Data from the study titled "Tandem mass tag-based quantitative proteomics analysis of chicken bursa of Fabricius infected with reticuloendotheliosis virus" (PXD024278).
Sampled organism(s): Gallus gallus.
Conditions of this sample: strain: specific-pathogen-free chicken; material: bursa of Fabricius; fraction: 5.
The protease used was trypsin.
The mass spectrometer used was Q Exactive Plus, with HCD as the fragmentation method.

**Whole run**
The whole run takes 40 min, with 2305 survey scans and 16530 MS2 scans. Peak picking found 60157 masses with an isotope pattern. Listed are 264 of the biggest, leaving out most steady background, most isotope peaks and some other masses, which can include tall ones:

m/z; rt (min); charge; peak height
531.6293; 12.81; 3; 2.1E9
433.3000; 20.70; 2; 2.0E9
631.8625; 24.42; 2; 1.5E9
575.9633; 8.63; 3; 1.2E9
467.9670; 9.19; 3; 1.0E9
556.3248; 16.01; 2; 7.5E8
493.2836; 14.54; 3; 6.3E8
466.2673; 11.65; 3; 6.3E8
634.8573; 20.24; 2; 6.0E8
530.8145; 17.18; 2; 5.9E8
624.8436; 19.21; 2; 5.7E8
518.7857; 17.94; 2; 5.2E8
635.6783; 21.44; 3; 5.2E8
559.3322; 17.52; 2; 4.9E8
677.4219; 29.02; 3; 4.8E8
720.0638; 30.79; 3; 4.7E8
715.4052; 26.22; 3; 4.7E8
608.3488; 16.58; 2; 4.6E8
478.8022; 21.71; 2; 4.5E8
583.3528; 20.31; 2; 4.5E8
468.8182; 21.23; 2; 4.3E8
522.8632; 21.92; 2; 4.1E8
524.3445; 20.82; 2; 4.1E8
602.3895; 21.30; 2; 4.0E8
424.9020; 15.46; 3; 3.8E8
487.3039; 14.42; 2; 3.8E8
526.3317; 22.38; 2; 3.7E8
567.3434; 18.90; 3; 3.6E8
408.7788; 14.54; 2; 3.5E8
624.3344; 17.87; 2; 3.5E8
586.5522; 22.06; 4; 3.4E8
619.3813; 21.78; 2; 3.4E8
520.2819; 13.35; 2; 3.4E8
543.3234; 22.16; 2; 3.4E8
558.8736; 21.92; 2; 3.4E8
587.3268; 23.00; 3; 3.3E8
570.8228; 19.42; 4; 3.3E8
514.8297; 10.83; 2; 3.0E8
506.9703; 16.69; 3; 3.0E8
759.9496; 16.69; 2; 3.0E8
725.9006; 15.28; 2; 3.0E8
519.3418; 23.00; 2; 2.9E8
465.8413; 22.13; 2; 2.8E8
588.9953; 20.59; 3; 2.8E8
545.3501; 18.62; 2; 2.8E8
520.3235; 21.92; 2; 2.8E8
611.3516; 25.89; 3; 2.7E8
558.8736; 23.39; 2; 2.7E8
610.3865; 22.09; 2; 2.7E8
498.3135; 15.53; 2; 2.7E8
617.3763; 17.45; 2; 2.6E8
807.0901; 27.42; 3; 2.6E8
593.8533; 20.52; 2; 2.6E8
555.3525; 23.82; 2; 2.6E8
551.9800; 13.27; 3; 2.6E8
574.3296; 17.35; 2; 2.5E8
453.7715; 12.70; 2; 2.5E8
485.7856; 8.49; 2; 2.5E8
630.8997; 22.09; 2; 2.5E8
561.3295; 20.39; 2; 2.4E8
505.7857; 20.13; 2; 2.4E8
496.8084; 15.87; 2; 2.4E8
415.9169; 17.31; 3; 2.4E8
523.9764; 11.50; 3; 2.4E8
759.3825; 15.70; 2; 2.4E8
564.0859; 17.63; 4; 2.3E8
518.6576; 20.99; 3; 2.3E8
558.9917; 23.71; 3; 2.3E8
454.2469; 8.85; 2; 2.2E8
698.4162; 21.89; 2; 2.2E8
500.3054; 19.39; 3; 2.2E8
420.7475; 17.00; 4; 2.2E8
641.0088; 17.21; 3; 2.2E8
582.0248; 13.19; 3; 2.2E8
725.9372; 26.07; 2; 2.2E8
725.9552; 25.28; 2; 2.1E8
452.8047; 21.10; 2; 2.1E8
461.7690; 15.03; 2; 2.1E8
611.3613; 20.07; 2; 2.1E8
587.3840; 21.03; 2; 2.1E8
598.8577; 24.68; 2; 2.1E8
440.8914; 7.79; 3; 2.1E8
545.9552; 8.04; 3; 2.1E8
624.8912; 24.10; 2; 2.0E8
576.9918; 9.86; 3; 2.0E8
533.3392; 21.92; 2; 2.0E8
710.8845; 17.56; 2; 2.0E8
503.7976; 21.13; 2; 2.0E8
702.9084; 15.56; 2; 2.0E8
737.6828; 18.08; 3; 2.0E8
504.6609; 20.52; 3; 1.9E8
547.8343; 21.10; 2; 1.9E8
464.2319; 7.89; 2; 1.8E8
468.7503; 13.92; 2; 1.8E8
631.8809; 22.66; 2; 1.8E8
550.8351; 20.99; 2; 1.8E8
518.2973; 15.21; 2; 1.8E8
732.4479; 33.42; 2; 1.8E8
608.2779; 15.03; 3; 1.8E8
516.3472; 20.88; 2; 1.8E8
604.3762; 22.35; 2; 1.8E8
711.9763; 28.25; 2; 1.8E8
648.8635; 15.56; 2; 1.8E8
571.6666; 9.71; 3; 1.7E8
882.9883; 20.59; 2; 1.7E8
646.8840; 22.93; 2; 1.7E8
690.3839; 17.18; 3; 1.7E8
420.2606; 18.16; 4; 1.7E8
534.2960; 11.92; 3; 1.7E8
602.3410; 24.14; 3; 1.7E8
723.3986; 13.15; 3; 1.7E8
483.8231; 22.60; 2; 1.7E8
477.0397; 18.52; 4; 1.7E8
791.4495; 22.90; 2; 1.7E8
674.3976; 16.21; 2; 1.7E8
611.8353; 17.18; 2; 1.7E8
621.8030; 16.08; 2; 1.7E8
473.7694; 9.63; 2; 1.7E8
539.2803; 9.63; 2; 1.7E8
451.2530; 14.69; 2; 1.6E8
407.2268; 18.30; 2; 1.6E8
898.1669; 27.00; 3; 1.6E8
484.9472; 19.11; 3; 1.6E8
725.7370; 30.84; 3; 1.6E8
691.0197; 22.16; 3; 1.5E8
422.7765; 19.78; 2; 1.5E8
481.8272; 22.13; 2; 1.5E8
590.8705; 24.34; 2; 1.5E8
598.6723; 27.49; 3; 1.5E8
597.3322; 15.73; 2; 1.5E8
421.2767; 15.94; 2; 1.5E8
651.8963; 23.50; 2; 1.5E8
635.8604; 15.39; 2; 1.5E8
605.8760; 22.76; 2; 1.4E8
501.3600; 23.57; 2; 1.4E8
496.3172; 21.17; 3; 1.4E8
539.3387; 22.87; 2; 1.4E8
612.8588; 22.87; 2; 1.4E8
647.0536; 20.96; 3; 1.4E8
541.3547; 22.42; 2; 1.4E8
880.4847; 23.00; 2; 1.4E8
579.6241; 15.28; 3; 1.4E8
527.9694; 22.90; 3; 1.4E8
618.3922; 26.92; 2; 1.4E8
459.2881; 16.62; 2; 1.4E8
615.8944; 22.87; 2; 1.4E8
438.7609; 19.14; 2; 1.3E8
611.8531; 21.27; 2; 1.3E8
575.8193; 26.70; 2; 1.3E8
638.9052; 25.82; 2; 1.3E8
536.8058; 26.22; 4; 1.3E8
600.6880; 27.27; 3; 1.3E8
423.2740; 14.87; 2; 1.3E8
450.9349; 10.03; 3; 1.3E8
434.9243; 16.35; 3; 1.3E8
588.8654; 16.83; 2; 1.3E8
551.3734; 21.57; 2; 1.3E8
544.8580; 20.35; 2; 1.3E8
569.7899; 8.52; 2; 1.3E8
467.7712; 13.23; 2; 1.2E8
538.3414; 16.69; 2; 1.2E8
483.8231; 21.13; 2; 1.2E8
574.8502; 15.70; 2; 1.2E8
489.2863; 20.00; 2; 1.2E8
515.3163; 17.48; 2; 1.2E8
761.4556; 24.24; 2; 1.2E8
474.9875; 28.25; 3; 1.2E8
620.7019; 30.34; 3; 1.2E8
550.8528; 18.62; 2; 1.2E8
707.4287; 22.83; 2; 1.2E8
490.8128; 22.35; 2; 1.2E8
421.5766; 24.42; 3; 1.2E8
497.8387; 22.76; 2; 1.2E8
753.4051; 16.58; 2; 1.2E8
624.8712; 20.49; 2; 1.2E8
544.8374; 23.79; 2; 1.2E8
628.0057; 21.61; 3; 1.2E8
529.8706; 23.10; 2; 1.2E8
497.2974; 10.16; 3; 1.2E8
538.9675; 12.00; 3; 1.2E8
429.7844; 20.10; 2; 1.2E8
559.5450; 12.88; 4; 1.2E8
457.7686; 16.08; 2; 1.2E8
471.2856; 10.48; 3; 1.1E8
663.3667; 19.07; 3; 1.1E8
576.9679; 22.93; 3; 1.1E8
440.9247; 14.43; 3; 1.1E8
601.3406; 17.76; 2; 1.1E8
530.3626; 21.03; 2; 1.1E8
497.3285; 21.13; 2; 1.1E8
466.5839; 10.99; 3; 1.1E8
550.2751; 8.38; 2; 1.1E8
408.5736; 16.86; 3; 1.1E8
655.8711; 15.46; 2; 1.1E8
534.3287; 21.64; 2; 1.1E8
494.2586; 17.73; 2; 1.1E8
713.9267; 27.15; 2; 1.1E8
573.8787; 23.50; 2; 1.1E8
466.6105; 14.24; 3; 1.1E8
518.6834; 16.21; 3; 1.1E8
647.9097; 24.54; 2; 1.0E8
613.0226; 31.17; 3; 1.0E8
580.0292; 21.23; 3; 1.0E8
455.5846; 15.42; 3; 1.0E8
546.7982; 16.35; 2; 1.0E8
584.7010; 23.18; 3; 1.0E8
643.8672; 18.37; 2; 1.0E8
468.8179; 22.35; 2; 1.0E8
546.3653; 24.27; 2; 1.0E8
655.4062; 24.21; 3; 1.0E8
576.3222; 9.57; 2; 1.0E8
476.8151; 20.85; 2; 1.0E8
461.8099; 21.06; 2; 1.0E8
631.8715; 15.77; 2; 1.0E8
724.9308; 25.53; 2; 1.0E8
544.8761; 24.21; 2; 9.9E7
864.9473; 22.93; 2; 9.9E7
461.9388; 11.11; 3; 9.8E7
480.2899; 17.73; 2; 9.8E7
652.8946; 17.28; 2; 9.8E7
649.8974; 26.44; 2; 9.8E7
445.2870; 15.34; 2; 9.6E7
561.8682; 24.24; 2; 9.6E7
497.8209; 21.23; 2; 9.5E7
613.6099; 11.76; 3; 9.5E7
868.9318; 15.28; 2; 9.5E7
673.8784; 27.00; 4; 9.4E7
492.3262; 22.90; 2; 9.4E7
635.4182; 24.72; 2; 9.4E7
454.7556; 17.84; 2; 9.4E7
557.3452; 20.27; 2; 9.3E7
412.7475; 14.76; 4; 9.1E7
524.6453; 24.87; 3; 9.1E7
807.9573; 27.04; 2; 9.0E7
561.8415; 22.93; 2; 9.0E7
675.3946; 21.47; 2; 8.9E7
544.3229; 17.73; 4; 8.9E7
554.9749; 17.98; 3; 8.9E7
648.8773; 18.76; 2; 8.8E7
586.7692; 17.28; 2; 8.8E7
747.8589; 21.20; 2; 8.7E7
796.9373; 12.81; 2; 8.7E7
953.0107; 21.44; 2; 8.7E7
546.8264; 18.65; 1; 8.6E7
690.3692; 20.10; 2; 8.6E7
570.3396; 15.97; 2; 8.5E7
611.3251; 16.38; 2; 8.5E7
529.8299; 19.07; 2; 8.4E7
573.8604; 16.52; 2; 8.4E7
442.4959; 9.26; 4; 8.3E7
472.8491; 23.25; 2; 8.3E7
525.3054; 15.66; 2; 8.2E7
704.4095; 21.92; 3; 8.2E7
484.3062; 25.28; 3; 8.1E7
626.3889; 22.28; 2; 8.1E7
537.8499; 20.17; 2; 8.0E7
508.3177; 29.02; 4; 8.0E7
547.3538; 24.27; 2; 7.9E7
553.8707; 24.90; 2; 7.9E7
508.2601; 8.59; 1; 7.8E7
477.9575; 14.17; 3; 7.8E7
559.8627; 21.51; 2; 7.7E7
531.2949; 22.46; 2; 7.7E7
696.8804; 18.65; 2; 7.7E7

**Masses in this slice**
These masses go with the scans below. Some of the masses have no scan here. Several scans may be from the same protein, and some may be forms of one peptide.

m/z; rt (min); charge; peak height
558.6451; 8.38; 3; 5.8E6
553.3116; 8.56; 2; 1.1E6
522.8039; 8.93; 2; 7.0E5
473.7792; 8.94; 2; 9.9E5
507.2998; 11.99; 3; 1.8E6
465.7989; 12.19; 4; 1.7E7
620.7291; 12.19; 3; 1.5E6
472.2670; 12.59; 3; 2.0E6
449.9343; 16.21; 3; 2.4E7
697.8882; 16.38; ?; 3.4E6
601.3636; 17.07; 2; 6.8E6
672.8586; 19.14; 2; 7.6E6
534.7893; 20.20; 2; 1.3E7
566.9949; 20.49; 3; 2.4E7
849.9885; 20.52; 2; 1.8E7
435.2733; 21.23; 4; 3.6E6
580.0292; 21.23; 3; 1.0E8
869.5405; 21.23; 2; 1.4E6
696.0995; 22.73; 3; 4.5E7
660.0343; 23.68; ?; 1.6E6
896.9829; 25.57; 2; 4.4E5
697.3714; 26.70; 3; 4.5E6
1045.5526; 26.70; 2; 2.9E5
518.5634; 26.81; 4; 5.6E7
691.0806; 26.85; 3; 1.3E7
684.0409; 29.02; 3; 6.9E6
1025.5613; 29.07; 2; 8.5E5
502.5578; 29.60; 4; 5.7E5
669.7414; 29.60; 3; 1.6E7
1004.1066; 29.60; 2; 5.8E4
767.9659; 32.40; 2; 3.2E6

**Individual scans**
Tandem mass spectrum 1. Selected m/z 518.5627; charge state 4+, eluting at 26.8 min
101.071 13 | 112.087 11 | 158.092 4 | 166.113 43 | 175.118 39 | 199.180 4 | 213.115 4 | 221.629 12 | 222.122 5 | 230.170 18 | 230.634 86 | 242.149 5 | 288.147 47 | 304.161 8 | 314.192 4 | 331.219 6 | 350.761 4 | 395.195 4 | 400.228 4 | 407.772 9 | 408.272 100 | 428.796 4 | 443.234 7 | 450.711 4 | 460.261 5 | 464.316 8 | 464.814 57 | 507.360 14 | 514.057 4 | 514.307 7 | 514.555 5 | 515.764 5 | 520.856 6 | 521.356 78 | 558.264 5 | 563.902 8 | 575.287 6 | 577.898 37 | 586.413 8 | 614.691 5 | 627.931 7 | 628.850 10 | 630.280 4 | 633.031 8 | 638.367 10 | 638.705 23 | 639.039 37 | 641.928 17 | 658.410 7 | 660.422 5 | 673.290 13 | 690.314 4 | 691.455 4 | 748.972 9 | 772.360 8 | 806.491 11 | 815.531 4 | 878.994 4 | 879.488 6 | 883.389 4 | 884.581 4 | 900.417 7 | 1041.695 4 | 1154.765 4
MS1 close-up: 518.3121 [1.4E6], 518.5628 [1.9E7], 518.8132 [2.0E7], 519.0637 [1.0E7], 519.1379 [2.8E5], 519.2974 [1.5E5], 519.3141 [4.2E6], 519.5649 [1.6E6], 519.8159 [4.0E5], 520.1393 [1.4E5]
Ions assigned:
175.118	y1
331.219	y2
166.113	y2^2
460.261	y3
230.634	y3^2
575.287	y4
288.147	y4^2
690.314	y5
395.195	y6^2
515.764	y8^2
628.850	y10^2
350.761	b2^2
815.531	b3
408.272	b3^2
464.814	b4^2
1041.695	b5
521.356	b5^2
577.898	b6^2
641.928	b7^2
691.455	b8^2
748.972	b9^2
806.491	b10^2
158.092	y1-NH3
314.192	y2-NH3
443.234	y3-NH3
221.629	y3-H2O^2
222.122	y3-NH3^2
558.264	y4-NH3
673.290	y5-NH3
772.360	y6-NH3
900.417	y7-NH3
450.711	y7-NH3^2
514.057	prec-H2O^4
514.307	prec-NH3^4
242.149	internal LQ
101.071	immonium Q
112.087	immonium R-NH3
230.170	intact tag
514.555	prec-NH3^4+i
Candidate: [TMT6plex]-LK[TMT6plex]DILLQVDDERR
Confidence: confident, 99%

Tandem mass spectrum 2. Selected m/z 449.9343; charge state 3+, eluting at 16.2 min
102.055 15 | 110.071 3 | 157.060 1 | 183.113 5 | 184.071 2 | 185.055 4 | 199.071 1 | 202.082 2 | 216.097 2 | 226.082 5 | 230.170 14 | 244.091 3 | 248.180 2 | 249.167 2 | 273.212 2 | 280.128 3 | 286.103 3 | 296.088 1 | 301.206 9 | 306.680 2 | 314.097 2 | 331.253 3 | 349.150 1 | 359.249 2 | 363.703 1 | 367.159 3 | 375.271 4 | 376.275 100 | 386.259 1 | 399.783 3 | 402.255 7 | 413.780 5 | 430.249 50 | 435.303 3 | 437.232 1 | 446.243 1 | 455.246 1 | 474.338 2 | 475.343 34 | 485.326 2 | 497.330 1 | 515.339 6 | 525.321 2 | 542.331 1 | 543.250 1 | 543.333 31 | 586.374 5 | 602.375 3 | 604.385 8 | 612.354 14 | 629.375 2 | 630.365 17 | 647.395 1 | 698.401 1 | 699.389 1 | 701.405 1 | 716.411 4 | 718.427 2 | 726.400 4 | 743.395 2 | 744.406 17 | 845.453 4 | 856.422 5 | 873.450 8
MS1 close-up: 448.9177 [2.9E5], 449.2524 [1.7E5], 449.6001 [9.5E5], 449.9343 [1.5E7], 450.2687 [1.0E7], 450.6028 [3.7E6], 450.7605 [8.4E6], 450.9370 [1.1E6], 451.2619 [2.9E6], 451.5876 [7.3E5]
Ions assigned:
376.275	y1
475.343	y2
604.385	y3
718.427	y4
301.206	b1
430.249	b2
543.333	b3
630.365	b4
744.406	b5
873.450	b6
359.249	y1-NH3
586.374	y3-H2O
701.405	y4-NH3
525.321	b3-H2O
612.354	b4-H2O
726.400	b5-H2O
856.422	b6-NH3
273.212	a1
402.255	a2
515.339	a3
716.411	a5
845.453	a6
184.071	internal SN-H2O
202.082	internal SN
216.097	internal NE-CO
226.082	internal NE-H2O
244.091	internal NE
102.055	immonium E
230.170	intact tag
Candidate: [TMT6plex]-AELSNEVK[TMT6plex]
Confidence: confident, 99%

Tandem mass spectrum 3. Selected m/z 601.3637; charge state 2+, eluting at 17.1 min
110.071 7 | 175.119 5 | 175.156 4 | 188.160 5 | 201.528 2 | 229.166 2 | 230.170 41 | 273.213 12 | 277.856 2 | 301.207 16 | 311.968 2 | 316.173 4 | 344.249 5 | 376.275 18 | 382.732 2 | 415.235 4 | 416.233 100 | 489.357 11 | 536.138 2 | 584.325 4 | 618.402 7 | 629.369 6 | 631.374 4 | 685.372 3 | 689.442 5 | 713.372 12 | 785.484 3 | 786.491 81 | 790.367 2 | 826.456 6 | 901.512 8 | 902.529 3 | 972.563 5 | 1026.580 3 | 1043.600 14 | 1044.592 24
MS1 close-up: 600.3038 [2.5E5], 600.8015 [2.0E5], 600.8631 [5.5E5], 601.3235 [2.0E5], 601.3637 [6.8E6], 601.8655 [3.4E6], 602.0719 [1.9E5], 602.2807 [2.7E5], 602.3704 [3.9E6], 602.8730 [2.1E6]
Ions assigned:
376.275	y1
489.357	y2
618.402	y3
689.442	y4
786.491	y5
901.512	y6
301.207	b1
416.233	b2
584.325	b4
713.372	b5
826.456	b6
273.213	a1
685.372	a5
230.170	intact tag
Candidate: [TMT6plex]-ADPAELK[TMT6plex]
Confidence: confident, 99%

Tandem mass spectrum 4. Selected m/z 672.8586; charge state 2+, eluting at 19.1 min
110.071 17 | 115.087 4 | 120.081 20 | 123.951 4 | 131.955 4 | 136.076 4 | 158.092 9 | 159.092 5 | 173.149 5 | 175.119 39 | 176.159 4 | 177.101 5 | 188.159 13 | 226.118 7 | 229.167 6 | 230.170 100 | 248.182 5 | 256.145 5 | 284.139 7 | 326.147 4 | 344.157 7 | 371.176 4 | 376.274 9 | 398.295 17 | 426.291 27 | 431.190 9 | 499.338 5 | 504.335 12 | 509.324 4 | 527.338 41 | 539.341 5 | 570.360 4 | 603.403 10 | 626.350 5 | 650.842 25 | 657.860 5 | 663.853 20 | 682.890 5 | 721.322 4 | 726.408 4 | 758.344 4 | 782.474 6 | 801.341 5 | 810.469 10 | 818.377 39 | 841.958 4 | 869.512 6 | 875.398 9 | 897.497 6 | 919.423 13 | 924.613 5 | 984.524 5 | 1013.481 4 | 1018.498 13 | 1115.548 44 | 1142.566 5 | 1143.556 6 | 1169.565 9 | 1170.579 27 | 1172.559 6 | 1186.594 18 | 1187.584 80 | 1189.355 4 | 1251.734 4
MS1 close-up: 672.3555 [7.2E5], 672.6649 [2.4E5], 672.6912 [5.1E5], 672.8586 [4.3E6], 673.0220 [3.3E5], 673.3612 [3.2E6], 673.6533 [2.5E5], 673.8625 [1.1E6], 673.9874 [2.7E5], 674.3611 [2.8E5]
Ions assigned: none made
Candidate: none found

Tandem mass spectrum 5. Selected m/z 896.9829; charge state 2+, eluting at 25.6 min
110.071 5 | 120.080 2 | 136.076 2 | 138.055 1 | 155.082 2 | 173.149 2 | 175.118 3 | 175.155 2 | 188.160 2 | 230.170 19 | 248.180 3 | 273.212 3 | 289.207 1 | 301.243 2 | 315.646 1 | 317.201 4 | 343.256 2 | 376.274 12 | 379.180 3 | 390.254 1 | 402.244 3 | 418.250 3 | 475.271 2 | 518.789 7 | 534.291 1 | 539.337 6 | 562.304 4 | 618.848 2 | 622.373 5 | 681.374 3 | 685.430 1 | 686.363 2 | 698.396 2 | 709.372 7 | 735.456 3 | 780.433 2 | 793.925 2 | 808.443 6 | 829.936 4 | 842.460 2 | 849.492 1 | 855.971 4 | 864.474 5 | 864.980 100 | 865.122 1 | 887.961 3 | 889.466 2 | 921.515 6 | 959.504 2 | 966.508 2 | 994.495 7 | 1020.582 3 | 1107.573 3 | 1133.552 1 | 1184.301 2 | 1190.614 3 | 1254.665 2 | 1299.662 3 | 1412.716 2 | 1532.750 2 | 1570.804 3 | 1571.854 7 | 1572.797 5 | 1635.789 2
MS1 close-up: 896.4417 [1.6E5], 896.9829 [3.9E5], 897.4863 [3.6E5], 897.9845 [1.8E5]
Ions assigned:
376.274	y1
539.337	y2
686.363	y3
317.201	b1
418.250	b2
475.271	b3
562.304	b4
709.372	b5
808.443	b6
994.495	b8
1107.573	b9
622.373	y3-CH4SO
735.456	y4-CH4SO
921.515	y6-CH4SO
1020.582	y7-CH4SO
534.291	y7-NH3^2
1190.614	b10-CH4SO
289.207	a1
390.254	a2
681.374	a5
966.508	a8
864.980	prec-CH4SO^2
887.961	prec-H2O^2
120.080	immonium F
136.076	immonium Y
230.170	intact tag
Candidate: [TMT6plex]-STGSFVGELM[Oxidation]YK[TMT6plex]
Confidence: confident, 99%

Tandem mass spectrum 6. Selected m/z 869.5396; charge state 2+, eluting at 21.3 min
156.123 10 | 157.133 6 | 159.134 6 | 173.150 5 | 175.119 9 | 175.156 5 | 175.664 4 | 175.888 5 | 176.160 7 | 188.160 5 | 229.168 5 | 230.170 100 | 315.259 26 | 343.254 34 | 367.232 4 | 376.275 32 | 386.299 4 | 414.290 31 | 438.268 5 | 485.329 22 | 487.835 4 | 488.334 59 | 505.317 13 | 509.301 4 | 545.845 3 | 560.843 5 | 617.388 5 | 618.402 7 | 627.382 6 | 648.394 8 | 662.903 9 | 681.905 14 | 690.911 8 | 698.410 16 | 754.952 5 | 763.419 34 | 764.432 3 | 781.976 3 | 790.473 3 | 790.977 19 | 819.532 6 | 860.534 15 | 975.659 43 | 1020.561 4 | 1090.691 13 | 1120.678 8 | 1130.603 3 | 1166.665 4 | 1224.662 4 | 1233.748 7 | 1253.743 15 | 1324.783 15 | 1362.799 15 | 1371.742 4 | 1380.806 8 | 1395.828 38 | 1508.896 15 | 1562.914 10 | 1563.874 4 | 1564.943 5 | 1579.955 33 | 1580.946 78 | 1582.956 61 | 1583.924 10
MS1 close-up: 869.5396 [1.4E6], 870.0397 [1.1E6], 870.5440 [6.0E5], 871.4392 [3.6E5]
Ions assigned:
376.275	y1
505.317	y2
618.402	y3
975.659	y4
488.334	y4^2
1090.691	y5
545.845	y5^2
1253.743	y6
627.382	y6^2
1324.783	y7
662.903	y7^2
1395.828	y8
698.410	y8^2
343.254	b1
414.290	b2
485.329	b3
648.394	b4
763.419	b5
1120.678	b6
560.843	b6^2
1233.748	b7
617.388	b7^2
1362.799	b8
681.905	b8^2
315.259	a1
386.299	a2
860.534	prec-H2O^2
230.170	intact tag
Candidate: [TMT6plex]-IAAYDK[TMT6plex]LEK[TMT6plex]
Confidence: confident, 99%

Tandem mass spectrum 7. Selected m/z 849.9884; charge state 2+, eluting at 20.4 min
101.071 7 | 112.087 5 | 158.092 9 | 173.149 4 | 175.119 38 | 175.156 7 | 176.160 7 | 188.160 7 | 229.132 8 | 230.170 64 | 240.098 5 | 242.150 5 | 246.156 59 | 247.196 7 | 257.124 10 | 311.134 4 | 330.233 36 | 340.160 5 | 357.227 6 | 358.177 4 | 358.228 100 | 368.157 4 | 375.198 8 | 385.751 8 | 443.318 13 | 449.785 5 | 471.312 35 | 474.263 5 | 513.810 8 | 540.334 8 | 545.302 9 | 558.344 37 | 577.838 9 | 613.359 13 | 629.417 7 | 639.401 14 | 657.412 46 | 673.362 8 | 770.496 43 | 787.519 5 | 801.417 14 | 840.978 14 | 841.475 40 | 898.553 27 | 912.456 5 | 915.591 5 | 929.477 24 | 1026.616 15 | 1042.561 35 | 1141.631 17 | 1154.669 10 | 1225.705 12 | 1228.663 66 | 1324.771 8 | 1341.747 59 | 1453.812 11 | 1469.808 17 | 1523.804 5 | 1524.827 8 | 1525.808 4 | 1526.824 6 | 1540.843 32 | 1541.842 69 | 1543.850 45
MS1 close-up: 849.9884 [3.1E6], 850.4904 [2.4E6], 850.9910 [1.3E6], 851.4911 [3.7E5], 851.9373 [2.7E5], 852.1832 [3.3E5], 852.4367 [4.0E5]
Ions assigned:
175.119	y1
246.156	y2
375.198	y3
474.263	y4
545.302	y5
673.362	y6
801.417	y7
929.477	y8
1042.561	y9
1141.631	y10
1228.663	y11
1341.747	y12
358.228	b1
471.312	b2
558.344	b3
657.412	b4
770.496	b5
898.553	b6
1026.616	b7
1154.669	b8
1225.705	b9
1324.771	b10
1453.812	b11
158.092	y1-NH3
229.132	y2-NH3
912.456	y8-NH3
540.334	b3-H2O
639.401	b4-H2O
330.233	a1
443.318	a2
629.417	a4
840.978	prec-H2O^2
841.475	prec-NH3^2
242.150	internal LQ
257.124	internal QQ
101.071	immonium Q
112.087	immonium R-NH3
230.170	intact tag
Candidate: [TMT6plex]-QISVLQQQAVEAR
Confidence: confident, 99%

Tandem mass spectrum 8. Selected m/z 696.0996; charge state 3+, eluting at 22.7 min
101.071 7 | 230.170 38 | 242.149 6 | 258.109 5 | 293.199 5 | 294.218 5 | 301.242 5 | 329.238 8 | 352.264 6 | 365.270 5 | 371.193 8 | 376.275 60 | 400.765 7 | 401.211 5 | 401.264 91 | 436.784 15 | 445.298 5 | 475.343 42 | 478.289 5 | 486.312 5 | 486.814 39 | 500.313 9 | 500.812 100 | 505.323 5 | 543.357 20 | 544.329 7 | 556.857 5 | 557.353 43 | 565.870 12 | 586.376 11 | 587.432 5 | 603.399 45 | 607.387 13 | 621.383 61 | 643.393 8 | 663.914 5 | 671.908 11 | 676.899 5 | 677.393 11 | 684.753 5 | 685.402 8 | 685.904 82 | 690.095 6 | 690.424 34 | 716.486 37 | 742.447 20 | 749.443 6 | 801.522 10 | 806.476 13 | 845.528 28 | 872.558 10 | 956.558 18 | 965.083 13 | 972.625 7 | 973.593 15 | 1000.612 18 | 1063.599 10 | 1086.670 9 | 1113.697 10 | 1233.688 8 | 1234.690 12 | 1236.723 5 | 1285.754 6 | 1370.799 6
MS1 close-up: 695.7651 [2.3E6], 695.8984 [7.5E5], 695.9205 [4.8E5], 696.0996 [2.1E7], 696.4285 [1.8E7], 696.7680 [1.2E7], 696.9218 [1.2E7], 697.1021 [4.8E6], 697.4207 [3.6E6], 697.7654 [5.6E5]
Ions assigned:
376.275	y1
475.343	y2
603.399	y3
716.486	y4
845.528	y5
973.593	y6
1086.670	y7
1285.754	y9
587.432	b1
294.218	b1^2
801.522	b3
401.264	b3^2
872.558	b4
436.784	b4^2
1000.612	b5
500.812	b5^2
1113.697	b6
557.353	b6^2
621.383	b7^2
1370.799	b8
685.904	b8^2
742.447	b9^2
806.476	b10^2
586.376	y3-NH3
956.558	y6-NH3
478.289	y6-H2O^2
676.899	b8-H2O^2
677.393	b8-NH3^2
972.625	a5
690.095	prec-H2O^3
690.424	prec-NH3^3
242.149	internal QL
258.109	internal QE
371.193	internal LQE
101.071	immonium Q
230.170	intact tag
Candidate: [TMT6plex]-K[TMT6plex]VDAQLQELQVK[TMT6plex]
Confidence: confident, 99%

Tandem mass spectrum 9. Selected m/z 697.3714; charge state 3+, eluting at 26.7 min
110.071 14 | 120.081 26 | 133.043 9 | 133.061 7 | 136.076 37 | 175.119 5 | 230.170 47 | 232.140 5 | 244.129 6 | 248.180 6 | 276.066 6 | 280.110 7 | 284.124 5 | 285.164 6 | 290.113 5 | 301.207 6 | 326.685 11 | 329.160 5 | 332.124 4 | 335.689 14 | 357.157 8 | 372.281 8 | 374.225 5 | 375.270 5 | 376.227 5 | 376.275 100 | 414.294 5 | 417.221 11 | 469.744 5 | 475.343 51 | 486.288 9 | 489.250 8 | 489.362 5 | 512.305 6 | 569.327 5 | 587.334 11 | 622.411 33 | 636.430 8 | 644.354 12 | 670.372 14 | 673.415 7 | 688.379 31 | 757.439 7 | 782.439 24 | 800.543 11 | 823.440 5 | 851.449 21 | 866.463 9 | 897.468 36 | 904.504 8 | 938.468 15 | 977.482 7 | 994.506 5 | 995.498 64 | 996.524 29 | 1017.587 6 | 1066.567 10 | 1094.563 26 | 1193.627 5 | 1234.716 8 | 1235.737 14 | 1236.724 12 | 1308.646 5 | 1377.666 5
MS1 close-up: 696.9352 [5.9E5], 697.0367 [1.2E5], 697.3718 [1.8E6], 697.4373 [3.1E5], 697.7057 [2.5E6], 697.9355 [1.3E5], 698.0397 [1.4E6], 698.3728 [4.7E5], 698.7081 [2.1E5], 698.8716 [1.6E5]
Ions assigned:
376.275	y1
475.343	y2
622.411	y3
782.439	y4
897.468	y5
996.524	y6
301.207	b1
486.288	b3
587.334	b4
688.379	b5
851.449	b6
938.468	b7
995.498	b8
1094.563	b9
1193.627	b10
1308.646	b11
569.327	b4-H2O
670.372	b5-H2O
977.482	b8-H2O
1066.567	a9
244.129	internal SGV
276.066	internal DC[Carbamidomethyl]
120.081	immonium F
133.043	immonium C(cam)
136.076	immonium Y
230.170	intact tag
Candidate: [TMT6plex]-AGQTTYSGVVDC[Carbamidomethyl]FVK[TMT6plex]
Confidence: confident, 99%

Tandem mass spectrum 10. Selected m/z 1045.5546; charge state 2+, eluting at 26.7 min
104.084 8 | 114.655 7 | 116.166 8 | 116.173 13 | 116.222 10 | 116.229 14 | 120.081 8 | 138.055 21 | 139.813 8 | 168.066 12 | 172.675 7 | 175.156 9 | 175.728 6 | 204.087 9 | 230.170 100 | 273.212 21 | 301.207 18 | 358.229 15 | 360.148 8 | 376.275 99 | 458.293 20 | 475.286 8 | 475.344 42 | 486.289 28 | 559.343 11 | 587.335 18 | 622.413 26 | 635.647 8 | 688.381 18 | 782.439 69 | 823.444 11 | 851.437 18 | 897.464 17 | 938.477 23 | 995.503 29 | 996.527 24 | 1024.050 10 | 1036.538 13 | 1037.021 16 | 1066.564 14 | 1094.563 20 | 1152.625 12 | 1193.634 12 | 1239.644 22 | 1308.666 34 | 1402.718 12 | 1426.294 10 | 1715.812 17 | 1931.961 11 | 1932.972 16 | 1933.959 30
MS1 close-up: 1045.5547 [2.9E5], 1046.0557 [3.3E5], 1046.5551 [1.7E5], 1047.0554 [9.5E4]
The same neutral mass as scan 9, at another charge and at about the same time. Shared peaks include that scan's b10, b11, y1, y2, y3, y4, y5 and y6.
Ions assigned:
376.275	y1
475.344	y2
622.413	y3
782.439	y4
897.464	y5
996.527	y6
1152.625	y8
1239.644	y9
1402.718	y10
301.207	b1
358.229	b2
486.289	b3
587.335	b4
688.381	b5
851.437	b6
938.477	b7
995.503	b8
1094.563	b9
1193.634	b10
1308.666	b11
273.212	a1
458.293	a3
559.343	a4
823.444	a6
1066.564	a9
1036.538	prec-H2O^2
1037.021	prec-NH3^2
120.081	immonium F
230.170	intact tag
Candidate: [TMT6plex]-AGQTTYSGVVDC[Carbamidomethyl]FVK[TMT6plex]
Confidence: confident, 99%

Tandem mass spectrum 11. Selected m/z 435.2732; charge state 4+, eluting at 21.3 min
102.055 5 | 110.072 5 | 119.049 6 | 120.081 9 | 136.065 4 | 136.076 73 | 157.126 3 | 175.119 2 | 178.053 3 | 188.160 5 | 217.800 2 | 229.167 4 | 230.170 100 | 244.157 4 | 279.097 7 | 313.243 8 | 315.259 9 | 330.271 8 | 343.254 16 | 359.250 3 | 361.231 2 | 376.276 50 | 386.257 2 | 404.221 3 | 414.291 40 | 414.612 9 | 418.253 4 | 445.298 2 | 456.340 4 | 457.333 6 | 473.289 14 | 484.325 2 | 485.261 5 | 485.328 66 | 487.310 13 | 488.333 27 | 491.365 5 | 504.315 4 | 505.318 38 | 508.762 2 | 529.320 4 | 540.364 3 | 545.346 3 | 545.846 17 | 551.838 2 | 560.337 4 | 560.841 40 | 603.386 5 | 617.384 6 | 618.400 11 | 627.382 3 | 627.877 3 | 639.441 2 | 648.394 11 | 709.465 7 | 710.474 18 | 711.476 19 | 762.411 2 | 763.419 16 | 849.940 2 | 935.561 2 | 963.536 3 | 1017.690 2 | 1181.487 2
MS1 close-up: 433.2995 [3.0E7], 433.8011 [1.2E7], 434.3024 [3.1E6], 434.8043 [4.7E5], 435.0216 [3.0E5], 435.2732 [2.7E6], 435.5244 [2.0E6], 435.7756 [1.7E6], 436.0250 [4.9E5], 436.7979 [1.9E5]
Same neutral mass as scan 6, at another charge and at about the same time. Shared peaks include scan 6's b6^2, b7^2, y1, y2, y3, y4^2, y5^2 and y6^2.
Ions assigned:
376.276	y1
505.318	y2
618.400	y3
488.333	y4^2
545.846	y5^2
627.382	y6^2
343.254	b1
414.291	b2
485.328	b3
648.394	b4
763.419	b5
560.841	b6^2
617.384	b7^2
359.250	y1-NH3
487.310	y2-H2O
244.157	y2-H2O^2
551.838	b6-H2O^2
315.259	a1
457.333	a3
279.097	internal YD
445.298	internal DK[TMT6plex]-CO
473.289	internal DK[TMT6plex]
102.055	immonium E
136.076	immonium Y
230.170	intact tag
Candidate: [TMT6plex]-IAAYDK[TMT6plex]LEK[TMT6plex]
Confidence: confident, 99%

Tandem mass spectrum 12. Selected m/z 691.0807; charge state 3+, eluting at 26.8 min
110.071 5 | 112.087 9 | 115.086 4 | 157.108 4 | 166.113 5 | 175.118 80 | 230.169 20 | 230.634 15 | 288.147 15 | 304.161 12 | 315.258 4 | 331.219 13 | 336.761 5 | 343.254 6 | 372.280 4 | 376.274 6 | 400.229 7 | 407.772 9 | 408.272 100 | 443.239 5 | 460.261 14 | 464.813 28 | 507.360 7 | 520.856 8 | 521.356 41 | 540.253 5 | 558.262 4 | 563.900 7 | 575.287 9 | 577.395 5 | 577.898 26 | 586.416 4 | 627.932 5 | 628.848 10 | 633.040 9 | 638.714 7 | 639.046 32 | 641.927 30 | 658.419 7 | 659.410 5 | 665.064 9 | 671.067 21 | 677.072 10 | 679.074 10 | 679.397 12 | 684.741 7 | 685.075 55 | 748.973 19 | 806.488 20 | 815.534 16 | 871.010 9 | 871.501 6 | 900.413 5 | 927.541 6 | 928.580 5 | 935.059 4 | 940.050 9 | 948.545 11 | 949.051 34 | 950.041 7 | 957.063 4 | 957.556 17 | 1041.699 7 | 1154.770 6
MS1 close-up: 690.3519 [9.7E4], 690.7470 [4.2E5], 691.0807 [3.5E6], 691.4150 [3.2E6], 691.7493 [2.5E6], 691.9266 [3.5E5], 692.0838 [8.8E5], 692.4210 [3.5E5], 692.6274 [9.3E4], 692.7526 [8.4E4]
The same neutral mass as scan 1, at another charge and at about the same time. The peaks in common include scan 1's y1, y2, y2^2, y3, y3^2, y4, y4^2 and y10^2.
Ions assigned:
175.118	y1
331.219	y2
166.113	y2^2
460.261	y3
230.634	y3^2
575.287	y4
288.147	y4^2
628.848	y10^2
343.254	b1
815.534	b3
408.272	b3^2
464.813	b4^2
1041.699	b5
521.356	b5^2
577.898	b6^2
641.927	b7^2
748.973	b9^2
806.488	b10^2
871.010	b11^2
949.051	b12^2
157.108	y1-H2O
443.239	y3-NH3
558.262	y4-NH3
900.413	y7-NH3
940.050	b12-H2O^2
315.258	a1
685.075	prec-H2O^3
112.087	immonium R-NH3
230.169	intact tag
Candidate: [TMT6plex]-LK[TMT6plex]DILLQVDDERR
Confidence: confident, 99%

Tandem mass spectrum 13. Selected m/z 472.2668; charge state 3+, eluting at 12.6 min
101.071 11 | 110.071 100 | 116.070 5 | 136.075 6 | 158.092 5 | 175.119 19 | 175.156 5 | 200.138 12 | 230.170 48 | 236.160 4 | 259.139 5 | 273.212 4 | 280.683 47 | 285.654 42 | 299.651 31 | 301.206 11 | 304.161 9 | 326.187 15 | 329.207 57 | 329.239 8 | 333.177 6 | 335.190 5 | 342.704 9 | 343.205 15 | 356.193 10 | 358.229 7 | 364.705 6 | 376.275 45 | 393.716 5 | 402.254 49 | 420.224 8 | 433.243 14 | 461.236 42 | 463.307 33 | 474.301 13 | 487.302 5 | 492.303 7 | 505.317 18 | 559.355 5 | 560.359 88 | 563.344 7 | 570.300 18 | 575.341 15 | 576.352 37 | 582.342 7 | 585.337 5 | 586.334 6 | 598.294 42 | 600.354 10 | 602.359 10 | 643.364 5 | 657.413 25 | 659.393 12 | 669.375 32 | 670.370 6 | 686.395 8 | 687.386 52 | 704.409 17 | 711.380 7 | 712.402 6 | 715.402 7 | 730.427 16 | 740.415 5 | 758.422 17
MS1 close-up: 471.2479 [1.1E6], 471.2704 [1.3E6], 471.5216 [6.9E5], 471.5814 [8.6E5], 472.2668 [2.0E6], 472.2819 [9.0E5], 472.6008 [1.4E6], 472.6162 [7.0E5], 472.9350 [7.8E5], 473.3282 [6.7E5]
Ions assigned:
376.275	y1
505.317	y2
576.352	y3
704.409	y4
333.177	b1
461.236	b2
598.294	b3
299.651	b3^2
711.380	b4
356.193	b4^2
420.224	b5^2
487.302	y2-H2O
686.395	y4-H2O
687.386	y4-NH3
433.243	a2
570.300	a3
101.071	immonium Q
110.071	immonium H
230.170	intact tag
Candidate: [TMT6plex]-CQHLQAEK[TMT6plex]
Confidence: confident, 99%

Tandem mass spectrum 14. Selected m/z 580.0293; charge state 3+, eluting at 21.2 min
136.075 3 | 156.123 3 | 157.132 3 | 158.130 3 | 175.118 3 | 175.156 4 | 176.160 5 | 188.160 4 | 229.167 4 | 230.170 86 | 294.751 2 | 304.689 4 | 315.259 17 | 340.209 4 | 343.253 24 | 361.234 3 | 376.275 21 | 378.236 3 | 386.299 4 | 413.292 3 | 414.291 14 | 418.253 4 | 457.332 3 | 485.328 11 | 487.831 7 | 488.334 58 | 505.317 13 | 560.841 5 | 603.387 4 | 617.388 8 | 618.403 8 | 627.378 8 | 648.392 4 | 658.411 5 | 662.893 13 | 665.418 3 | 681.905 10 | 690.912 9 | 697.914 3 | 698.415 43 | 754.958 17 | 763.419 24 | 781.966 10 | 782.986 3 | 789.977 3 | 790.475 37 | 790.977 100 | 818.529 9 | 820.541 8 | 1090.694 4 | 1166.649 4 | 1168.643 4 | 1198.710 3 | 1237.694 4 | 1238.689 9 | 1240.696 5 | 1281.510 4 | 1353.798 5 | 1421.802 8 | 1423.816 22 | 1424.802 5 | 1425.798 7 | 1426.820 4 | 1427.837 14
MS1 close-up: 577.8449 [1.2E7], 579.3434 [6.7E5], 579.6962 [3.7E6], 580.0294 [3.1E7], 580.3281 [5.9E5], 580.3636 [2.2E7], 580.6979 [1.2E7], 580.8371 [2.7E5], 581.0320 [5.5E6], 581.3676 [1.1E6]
Same neutral mass as scan 6, in a different charge state and at about the same time. Shared peaks include that scan's y1, y2, y3, y4^2, y5, y6^2, y7^2 and y8^2.
Ions assigned:
376.275	y1
505.317	y2
618.403	y3
488.334	y4^2
1090.694	y5
627.378	y6^2
662.893	y7^2
698.415	y8^2
343.253	b1
414.291	b2
485.328	b3
648.392	b4
763.419	b5
560.841	b6^2
617.388	b7^2
681.905	b8^2
315.259	a1
386.299	a2
457.332	a3
136.075	immonium Y
230.170	intact tag
Candidate: [TMT6plex]-IAAYDK[TMT6plex]LEK[TMT6plex]
Confidence: confident, 99%

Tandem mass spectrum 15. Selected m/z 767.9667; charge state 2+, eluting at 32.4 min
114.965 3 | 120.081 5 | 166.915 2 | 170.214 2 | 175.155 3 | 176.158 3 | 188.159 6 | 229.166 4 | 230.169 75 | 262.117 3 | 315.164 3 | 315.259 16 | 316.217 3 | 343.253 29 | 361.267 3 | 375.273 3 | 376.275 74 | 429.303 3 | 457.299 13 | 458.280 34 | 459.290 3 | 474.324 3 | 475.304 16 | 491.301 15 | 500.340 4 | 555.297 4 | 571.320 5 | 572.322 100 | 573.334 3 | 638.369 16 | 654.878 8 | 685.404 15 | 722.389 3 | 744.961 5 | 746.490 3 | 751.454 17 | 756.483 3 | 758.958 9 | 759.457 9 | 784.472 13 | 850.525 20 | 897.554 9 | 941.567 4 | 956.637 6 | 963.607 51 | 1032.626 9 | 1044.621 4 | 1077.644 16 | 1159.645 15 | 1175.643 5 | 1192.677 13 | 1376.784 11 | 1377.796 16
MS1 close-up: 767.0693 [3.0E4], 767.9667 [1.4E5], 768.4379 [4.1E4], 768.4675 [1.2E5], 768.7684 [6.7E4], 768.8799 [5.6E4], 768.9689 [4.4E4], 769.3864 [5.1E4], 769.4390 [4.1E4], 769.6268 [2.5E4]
Ions assigned:
376.275	y1
491.301	y2
638.369	y3
751.454	y4
850.525	y5
963.607	y6
1077.644	y7
1192.677	y8
343.253	b1
458.280	b2
572.322	b3
685.404	b4
784.472	b5
897.554	b6
1044.621	b7
1159.645	b8
1175.643	y8-NH3
555.297	b3-NH3
315.259	a1
756.483	a5
758.958	prec-H2O^2
759.457	prec-NH3^2
120.081	immonium F
230.169	intact tag
Candidate: [TMT6plex]-LN[Deamidated]NLVLFDK[TMT6plex]
Confidence: likely, 75%
Lower-ranked matches: [TMT6plex]-LNN[Deamidated]LVLFDK[TMT6plex] [unlikely, 25%]
Same sequence; the site is what is uncertain.

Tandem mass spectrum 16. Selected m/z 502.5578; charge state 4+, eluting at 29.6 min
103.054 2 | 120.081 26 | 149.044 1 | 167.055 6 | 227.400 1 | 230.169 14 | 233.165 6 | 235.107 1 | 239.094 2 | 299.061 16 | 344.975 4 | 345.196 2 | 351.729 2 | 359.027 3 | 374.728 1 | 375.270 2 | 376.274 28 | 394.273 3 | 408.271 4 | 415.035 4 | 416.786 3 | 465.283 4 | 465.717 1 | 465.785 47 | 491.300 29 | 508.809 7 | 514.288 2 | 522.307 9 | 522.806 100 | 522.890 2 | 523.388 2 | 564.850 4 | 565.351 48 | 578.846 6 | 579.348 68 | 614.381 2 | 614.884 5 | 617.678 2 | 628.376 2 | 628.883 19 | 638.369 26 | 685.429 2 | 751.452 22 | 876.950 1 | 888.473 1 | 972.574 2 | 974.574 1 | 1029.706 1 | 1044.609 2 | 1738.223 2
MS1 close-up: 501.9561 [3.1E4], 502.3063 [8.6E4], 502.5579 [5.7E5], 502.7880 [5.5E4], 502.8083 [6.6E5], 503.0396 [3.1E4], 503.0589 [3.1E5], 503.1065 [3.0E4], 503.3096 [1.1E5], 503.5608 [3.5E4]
Ions assigned:
376.274	y1
491.300	y2
638.369	y3
751.452	y4
345.196	b1
351.729	b2^2
408.271	b3^2
465.785	b4^2
1044.609	b5
522.806	b5^2
579.348	b6^2
628.883	b7^2
685.429	b8^2
514.288	b5-NH3^2
120.081	immonium F
230.169	intact tag
Candidate: [TMT6plex]-DK[TMT6plex]LN[Deamidated]NLVLFDK[TMT6plex]
Confidence: probable, 95%

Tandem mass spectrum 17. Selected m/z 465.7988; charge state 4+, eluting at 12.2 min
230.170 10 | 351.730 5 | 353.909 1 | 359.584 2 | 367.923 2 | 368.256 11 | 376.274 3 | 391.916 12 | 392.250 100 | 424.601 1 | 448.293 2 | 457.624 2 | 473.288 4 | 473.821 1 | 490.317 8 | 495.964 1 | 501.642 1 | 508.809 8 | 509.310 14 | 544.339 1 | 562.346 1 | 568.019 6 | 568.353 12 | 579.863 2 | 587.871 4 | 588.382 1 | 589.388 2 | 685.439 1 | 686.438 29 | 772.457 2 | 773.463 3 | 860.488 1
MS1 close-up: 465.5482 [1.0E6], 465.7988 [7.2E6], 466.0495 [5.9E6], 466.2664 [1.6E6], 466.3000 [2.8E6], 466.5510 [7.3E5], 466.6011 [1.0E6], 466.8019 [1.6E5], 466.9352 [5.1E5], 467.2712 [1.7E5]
Ions assigned:
376.274	y1
490.317	y2
589.388	y3
686.438	y4
579.863	y6^2
351.730	b2^2
353.909	b3^3
587.871	b4^2
392.250	b4^3
424.601	b5^3
457.624	b6^3
473.288	y2-NH3
230.170	intact tag
Candidate: [TMT6plex]-K[TMT6plex]DK[TMT6plex]DPVNK[TMT6plex]
Confidence: confident, 99%

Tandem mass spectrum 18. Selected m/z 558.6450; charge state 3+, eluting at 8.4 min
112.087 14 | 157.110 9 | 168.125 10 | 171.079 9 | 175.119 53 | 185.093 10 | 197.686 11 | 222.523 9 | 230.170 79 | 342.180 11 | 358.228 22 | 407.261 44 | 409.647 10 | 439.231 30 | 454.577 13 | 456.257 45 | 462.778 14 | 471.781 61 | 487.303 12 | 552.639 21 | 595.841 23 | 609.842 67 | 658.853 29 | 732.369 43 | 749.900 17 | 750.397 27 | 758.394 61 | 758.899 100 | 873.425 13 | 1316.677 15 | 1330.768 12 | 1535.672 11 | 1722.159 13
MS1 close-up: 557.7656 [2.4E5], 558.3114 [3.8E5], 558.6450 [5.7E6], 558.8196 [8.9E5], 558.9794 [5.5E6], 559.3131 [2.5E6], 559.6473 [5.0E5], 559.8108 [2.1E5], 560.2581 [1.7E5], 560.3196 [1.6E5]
Ions assigned:
175.119	y1
456.257	y4
407.261	y5^2
471.781	y6^2
1316.677	y10
658.853	y10^2
358.228	b1
732.369	b5
609.842	b7^2
750.397	b10^2
157.110	y1-H2O
342.180	y3-NH3
439.231	y4-NH3
462.778	y6-H2O^2
552.639	prec-H2O^3
185.093	internal PS
112.087	immonium R-NH3
230.170	intact tag
Candidate: [TMT6plex]-QTASDEK[TMT6plex]PPSR
Confidence: confident, 99%

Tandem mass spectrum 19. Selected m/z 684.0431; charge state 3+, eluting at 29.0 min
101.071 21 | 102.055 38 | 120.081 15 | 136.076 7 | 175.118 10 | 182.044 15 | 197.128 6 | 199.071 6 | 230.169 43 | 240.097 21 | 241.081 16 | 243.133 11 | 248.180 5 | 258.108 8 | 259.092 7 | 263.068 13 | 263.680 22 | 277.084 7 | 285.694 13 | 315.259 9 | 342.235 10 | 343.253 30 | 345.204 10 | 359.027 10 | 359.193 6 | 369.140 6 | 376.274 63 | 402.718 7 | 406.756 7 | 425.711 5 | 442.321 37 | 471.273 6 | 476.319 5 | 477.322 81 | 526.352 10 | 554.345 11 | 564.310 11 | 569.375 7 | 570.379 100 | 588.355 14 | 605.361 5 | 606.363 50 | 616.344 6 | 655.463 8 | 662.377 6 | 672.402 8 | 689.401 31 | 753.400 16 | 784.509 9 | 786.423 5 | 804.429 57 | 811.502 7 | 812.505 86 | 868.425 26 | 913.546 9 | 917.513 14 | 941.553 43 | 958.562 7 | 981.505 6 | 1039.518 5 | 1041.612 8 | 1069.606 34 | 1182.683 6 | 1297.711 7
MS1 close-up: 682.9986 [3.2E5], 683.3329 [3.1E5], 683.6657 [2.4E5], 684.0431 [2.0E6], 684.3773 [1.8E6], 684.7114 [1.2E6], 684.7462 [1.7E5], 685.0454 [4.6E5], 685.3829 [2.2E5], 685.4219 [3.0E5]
Ions assigned:
376.274	y1
477.322	y2
606.363	y3
753.400	y4
868.425	y5
981.505	y6
343.253	b1
442.321	b2
570.379	b3
812.505	b5
941.553	b6
1069.606	b7
1182.683	b8
1297.711	b9
588.355	y3-H2O
689.401	y4-CH4SO
804.429	y5-CH4SO
425.711	y5-H2O^2
917.513	y6-CH4SO
315.259	a1
784.509	a5
913.546	a6
1041.612	a7
240.097	internal EQ-H2O
241.081	internal EE-H2O
243.133	internal LE
258.108	internal EQ
259.092	internal EE
263.068	internal DM[Oxidation]
277.084	internal M[Oxidation]E
101.071	immonium Q
102.055	immonium E
230.169	intact tag
Candidate: [TMT6plex]-IVQLEEQLDM[Oxidation]ETK[TMT6plex]
Confidence: confident, 99%

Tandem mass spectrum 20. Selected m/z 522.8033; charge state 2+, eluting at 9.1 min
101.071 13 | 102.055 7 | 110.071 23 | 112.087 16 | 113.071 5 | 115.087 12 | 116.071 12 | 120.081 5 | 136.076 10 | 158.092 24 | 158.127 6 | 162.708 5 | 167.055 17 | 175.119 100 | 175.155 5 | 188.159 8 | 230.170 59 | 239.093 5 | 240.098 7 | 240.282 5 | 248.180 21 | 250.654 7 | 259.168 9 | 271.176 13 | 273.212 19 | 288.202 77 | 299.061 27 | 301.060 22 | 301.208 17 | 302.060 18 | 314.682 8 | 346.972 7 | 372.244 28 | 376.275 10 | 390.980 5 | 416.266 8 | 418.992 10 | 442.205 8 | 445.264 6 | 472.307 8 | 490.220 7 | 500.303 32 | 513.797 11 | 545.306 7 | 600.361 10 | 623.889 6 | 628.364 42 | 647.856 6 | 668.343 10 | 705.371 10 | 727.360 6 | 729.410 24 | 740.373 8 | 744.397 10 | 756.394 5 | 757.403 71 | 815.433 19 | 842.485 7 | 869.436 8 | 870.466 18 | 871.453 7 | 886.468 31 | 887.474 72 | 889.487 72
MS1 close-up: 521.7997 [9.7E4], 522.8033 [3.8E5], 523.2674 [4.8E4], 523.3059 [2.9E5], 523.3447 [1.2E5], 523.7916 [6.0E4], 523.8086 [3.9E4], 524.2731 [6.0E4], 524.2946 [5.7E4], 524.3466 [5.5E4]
Ions assigned:
175.119	y1
288.202	y2
545.306	y4
744.397	y6
301.208	b1
372.244	b2
500.303	b3
628.364	b4
757.403	b5
158.092	y1-NH3
271.176	y2-NH3
740.373	b5-NH3
273.212	a1
472.307	a3
729.410	a5
513.797	prec-H2O^2
101.071	immonium Q
102.055	immonium E
112.087	immonium R-NH3
230.170	intact tag
Candidate: [TMT6plex]-AAQQEIR
Confidence: possible, 40%
Lower-ranked matches: [TMT6plex]-AAQQELR [possible, 40%]
Leucine and isoleucine cannot be told apart here.

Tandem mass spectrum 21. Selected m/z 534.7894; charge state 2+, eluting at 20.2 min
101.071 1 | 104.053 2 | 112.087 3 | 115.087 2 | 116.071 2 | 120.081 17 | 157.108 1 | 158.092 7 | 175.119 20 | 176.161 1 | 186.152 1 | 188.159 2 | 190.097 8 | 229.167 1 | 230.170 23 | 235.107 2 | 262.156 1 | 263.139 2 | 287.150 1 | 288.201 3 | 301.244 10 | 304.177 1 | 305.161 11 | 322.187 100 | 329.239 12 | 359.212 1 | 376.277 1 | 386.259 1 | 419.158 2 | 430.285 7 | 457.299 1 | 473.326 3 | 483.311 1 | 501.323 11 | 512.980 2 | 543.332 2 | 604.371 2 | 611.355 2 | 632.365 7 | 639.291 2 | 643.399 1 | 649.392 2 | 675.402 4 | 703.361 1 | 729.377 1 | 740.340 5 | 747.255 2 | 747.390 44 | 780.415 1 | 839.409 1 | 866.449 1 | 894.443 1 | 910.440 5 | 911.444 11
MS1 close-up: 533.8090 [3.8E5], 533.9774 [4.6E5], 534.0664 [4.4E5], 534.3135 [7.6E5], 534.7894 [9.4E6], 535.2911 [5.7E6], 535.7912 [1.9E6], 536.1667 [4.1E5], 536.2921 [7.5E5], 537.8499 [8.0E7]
Ions assigned:
175.119	y1
322.187	y2
639.291	y5
740.340	y6
329.239	b1
430.285	b2
501.323	b3
632.365	b4
747.390	b5
157.108	y1-H2O
158.092	y1-NH3
304.177	y2-H2O
305.161	y2-NH3
483.311	b3-H2O
729.377	b5-H2O
301.244	a1
473.326	a3
604.371	a4
419.158	internal TAMD
104.053	immonium M
112.087	immonium R-NH3
120.081	immonium F
230.170	intact tag
Candidate: [TMT6plex]-VTAMDFR
Confidence: confident, 99%

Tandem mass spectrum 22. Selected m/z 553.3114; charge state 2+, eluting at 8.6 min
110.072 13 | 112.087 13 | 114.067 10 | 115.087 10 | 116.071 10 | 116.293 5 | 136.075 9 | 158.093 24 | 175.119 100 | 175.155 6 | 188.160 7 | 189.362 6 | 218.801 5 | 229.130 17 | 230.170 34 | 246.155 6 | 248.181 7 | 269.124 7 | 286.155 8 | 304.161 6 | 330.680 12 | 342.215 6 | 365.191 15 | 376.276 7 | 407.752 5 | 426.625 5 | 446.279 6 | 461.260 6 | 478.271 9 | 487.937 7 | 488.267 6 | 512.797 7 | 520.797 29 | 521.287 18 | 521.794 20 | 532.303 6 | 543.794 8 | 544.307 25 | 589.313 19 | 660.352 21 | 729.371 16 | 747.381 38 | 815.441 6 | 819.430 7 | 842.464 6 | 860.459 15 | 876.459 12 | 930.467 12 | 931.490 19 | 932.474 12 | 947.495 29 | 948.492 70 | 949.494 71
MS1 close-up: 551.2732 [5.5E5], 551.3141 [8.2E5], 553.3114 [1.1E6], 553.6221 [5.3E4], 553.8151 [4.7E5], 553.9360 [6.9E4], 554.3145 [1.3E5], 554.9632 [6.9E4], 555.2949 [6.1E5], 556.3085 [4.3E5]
Ions assigned:
175.119	y1
246.155	y2
446.279	y4
819.430	y8
461.260	b3
589.313	b4
660.352	b5
747.381	b6
860.459	b7
931.490	b8
158.093	y1-NH3
229.130	y2-NH3
342.215	y3-NH3
729.371	b6-H2O
842.464	b7-H2O
544.307	prec-H2O^2
112.087	immonium R-NH3
230.170	intact tag
Candidate: [TMT6plex]-GSSQASLAR
Confidence: probable, 95%

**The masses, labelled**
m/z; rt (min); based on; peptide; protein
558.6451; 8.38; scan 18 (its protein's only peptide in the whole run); [TMT6plex]-QTASDEK[TMT6plex]PPSR; RCSD1 (rests on one peptide)
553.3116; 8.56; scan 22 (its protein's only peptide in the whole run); [TMT6plex]-GSSQASLAR; PRRC2B (rests on one peptide)
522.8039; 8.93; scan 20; [TMT6plex]-AAQQEIR (only a guess); MYH9, if the peptide is right
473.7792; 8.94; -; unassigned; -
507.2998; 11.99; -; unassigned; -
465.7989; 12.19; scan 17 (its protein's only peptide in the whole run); [TMT6plex]-K[TMT6plex]DK[TMT6plex]DPVNK[TMT6plex]; SLC37A4 (rests on one peptide)
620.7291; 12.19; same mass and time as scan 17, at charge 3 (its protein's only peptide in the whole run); [TMT6plex]-K[TMT6plex]DK[TMT6plex]DPVNK[TMT6plex]; SLC37A4 (rests on one peptide)
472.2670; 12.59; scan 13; [TMT6plex]-CQHLQAEK[TMT6plex]; MYH9
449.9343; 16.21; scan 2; [TMT6plex]-AELSNEVK[TMT6plex]; MYH9
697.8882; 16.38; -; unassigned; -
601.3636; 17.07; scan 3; [TMT6plex]-ADPAELK[TMT6plex]; SLC25A13
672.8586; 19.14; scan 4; unassigned; -
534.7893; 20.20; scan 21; [TMT6plex]-VTAMDFR; SLC25A13
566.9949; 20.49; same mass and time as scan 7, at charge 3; [TMT6plex]-QISVLQQQAVEAR; MYH9
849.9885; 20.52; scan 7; [TMT6plex]-QISVLQQQAVEAR; MYH9
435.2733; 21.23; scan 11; [TMT6plex]-IAAYDK[TMT6plex]LEK[TMT6plex]; MYH9
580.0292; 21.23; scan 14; [TMT6plex]-IAAYDK[TMT6plex]LEK[TMT6plex]; MYH9
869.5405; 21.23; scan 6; [TMT6plex]-IAAYDK[TMT6plex]LEK[TMT6plex]; MYH9
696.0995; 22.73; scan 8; [TMT6plex]-K[TMT6plex]VDAQLQELQVK[TMT6plex]; MYH9
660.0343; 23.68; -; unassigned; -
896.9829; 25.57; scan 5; [TMT6plex]-STGSFVGELM[Oxidation]YK[TMT6plex]; SLC25A13
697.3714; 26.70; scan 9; [TMT6plex]-AGQTTYSGVVDC[Carbamidomethyl]FVK[TMT6plex]; SLC25A13
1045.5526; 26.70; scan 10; [TMT6plex]-AGQTTYSGVVDC[Carbamidomethyl]FVK[TMT6plex]; SLC25A13
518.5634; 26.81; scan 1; [TMT6plex]-LK[TMT6plex]DILLQVDDERR; MYH9
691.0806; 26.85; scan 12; [TMT6plex]-LK[TMT6plex]DILLQVDDERR; MYH9
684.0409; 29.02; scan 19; [TMT6plex]-IVQLEEQLDM[Oxidation]ETK[TMT6plex]; MYH9
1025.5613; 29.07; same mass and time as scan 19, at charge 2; [TMT6plex]-IVQLEEQLDM[Oxidation]ETK[TMT6plex]; MYH9
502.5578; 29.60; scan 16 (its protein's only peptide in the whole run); [TMT6plex]-DK[TMT6plex]LN[Deamidated]NLVLFDK[TMT6plex]; SLC37A4 (rests on one peptide)
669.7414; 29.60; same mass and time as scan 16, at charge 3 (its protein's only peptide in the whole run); [TMT6plex]-DK[TMT6plex]LN[Deamidated]NLVLFDK[TMT6plex]; SLC37A4 (rests on one peptide)
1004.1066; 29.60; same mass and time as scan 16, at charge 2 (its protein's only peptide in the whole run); [TMT6plex]-DK[TMT6plex]LN[Deamidated]NLVLFDK[TMT6plex]; SLC37A4 (rests on one peptide)
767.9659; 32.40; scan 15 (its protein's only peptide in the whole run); [TMT6plex]-LN[Deamidated]NLVLFDK[TMT6plex] (site uncertain); SLC37A4 (rests on one peptide)

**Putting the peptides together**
- Scans 1, 2, 6, 7, 8, 11, 12, 13, 14 and 19: 7 peptides of Myosin-9 (MYH9, P14105). These scans cover residues 931-938, 1227-1234, 1249-1260, 1358-1370, 1405-1413, 1816-1828 and 1844-1856 of its 1959 residues. Scan 20 may belong here too.
- Scans 3, 5, 9, 10 and 21: 4 peptides of Solute carrier family 25 member 13 (SLC25A13, A0A8V0XH10). These scans cover residues 18-24, 184-190, 367-378 and 560-574 of its 682 residues.
- Scans 15, 16 and 17: 3 peptides of Small ribosomal subunit protein eS25 (SLC37A4, A0A8V1A7V4). These scans cover residues 416-423 and 440-450 of its 523 residues.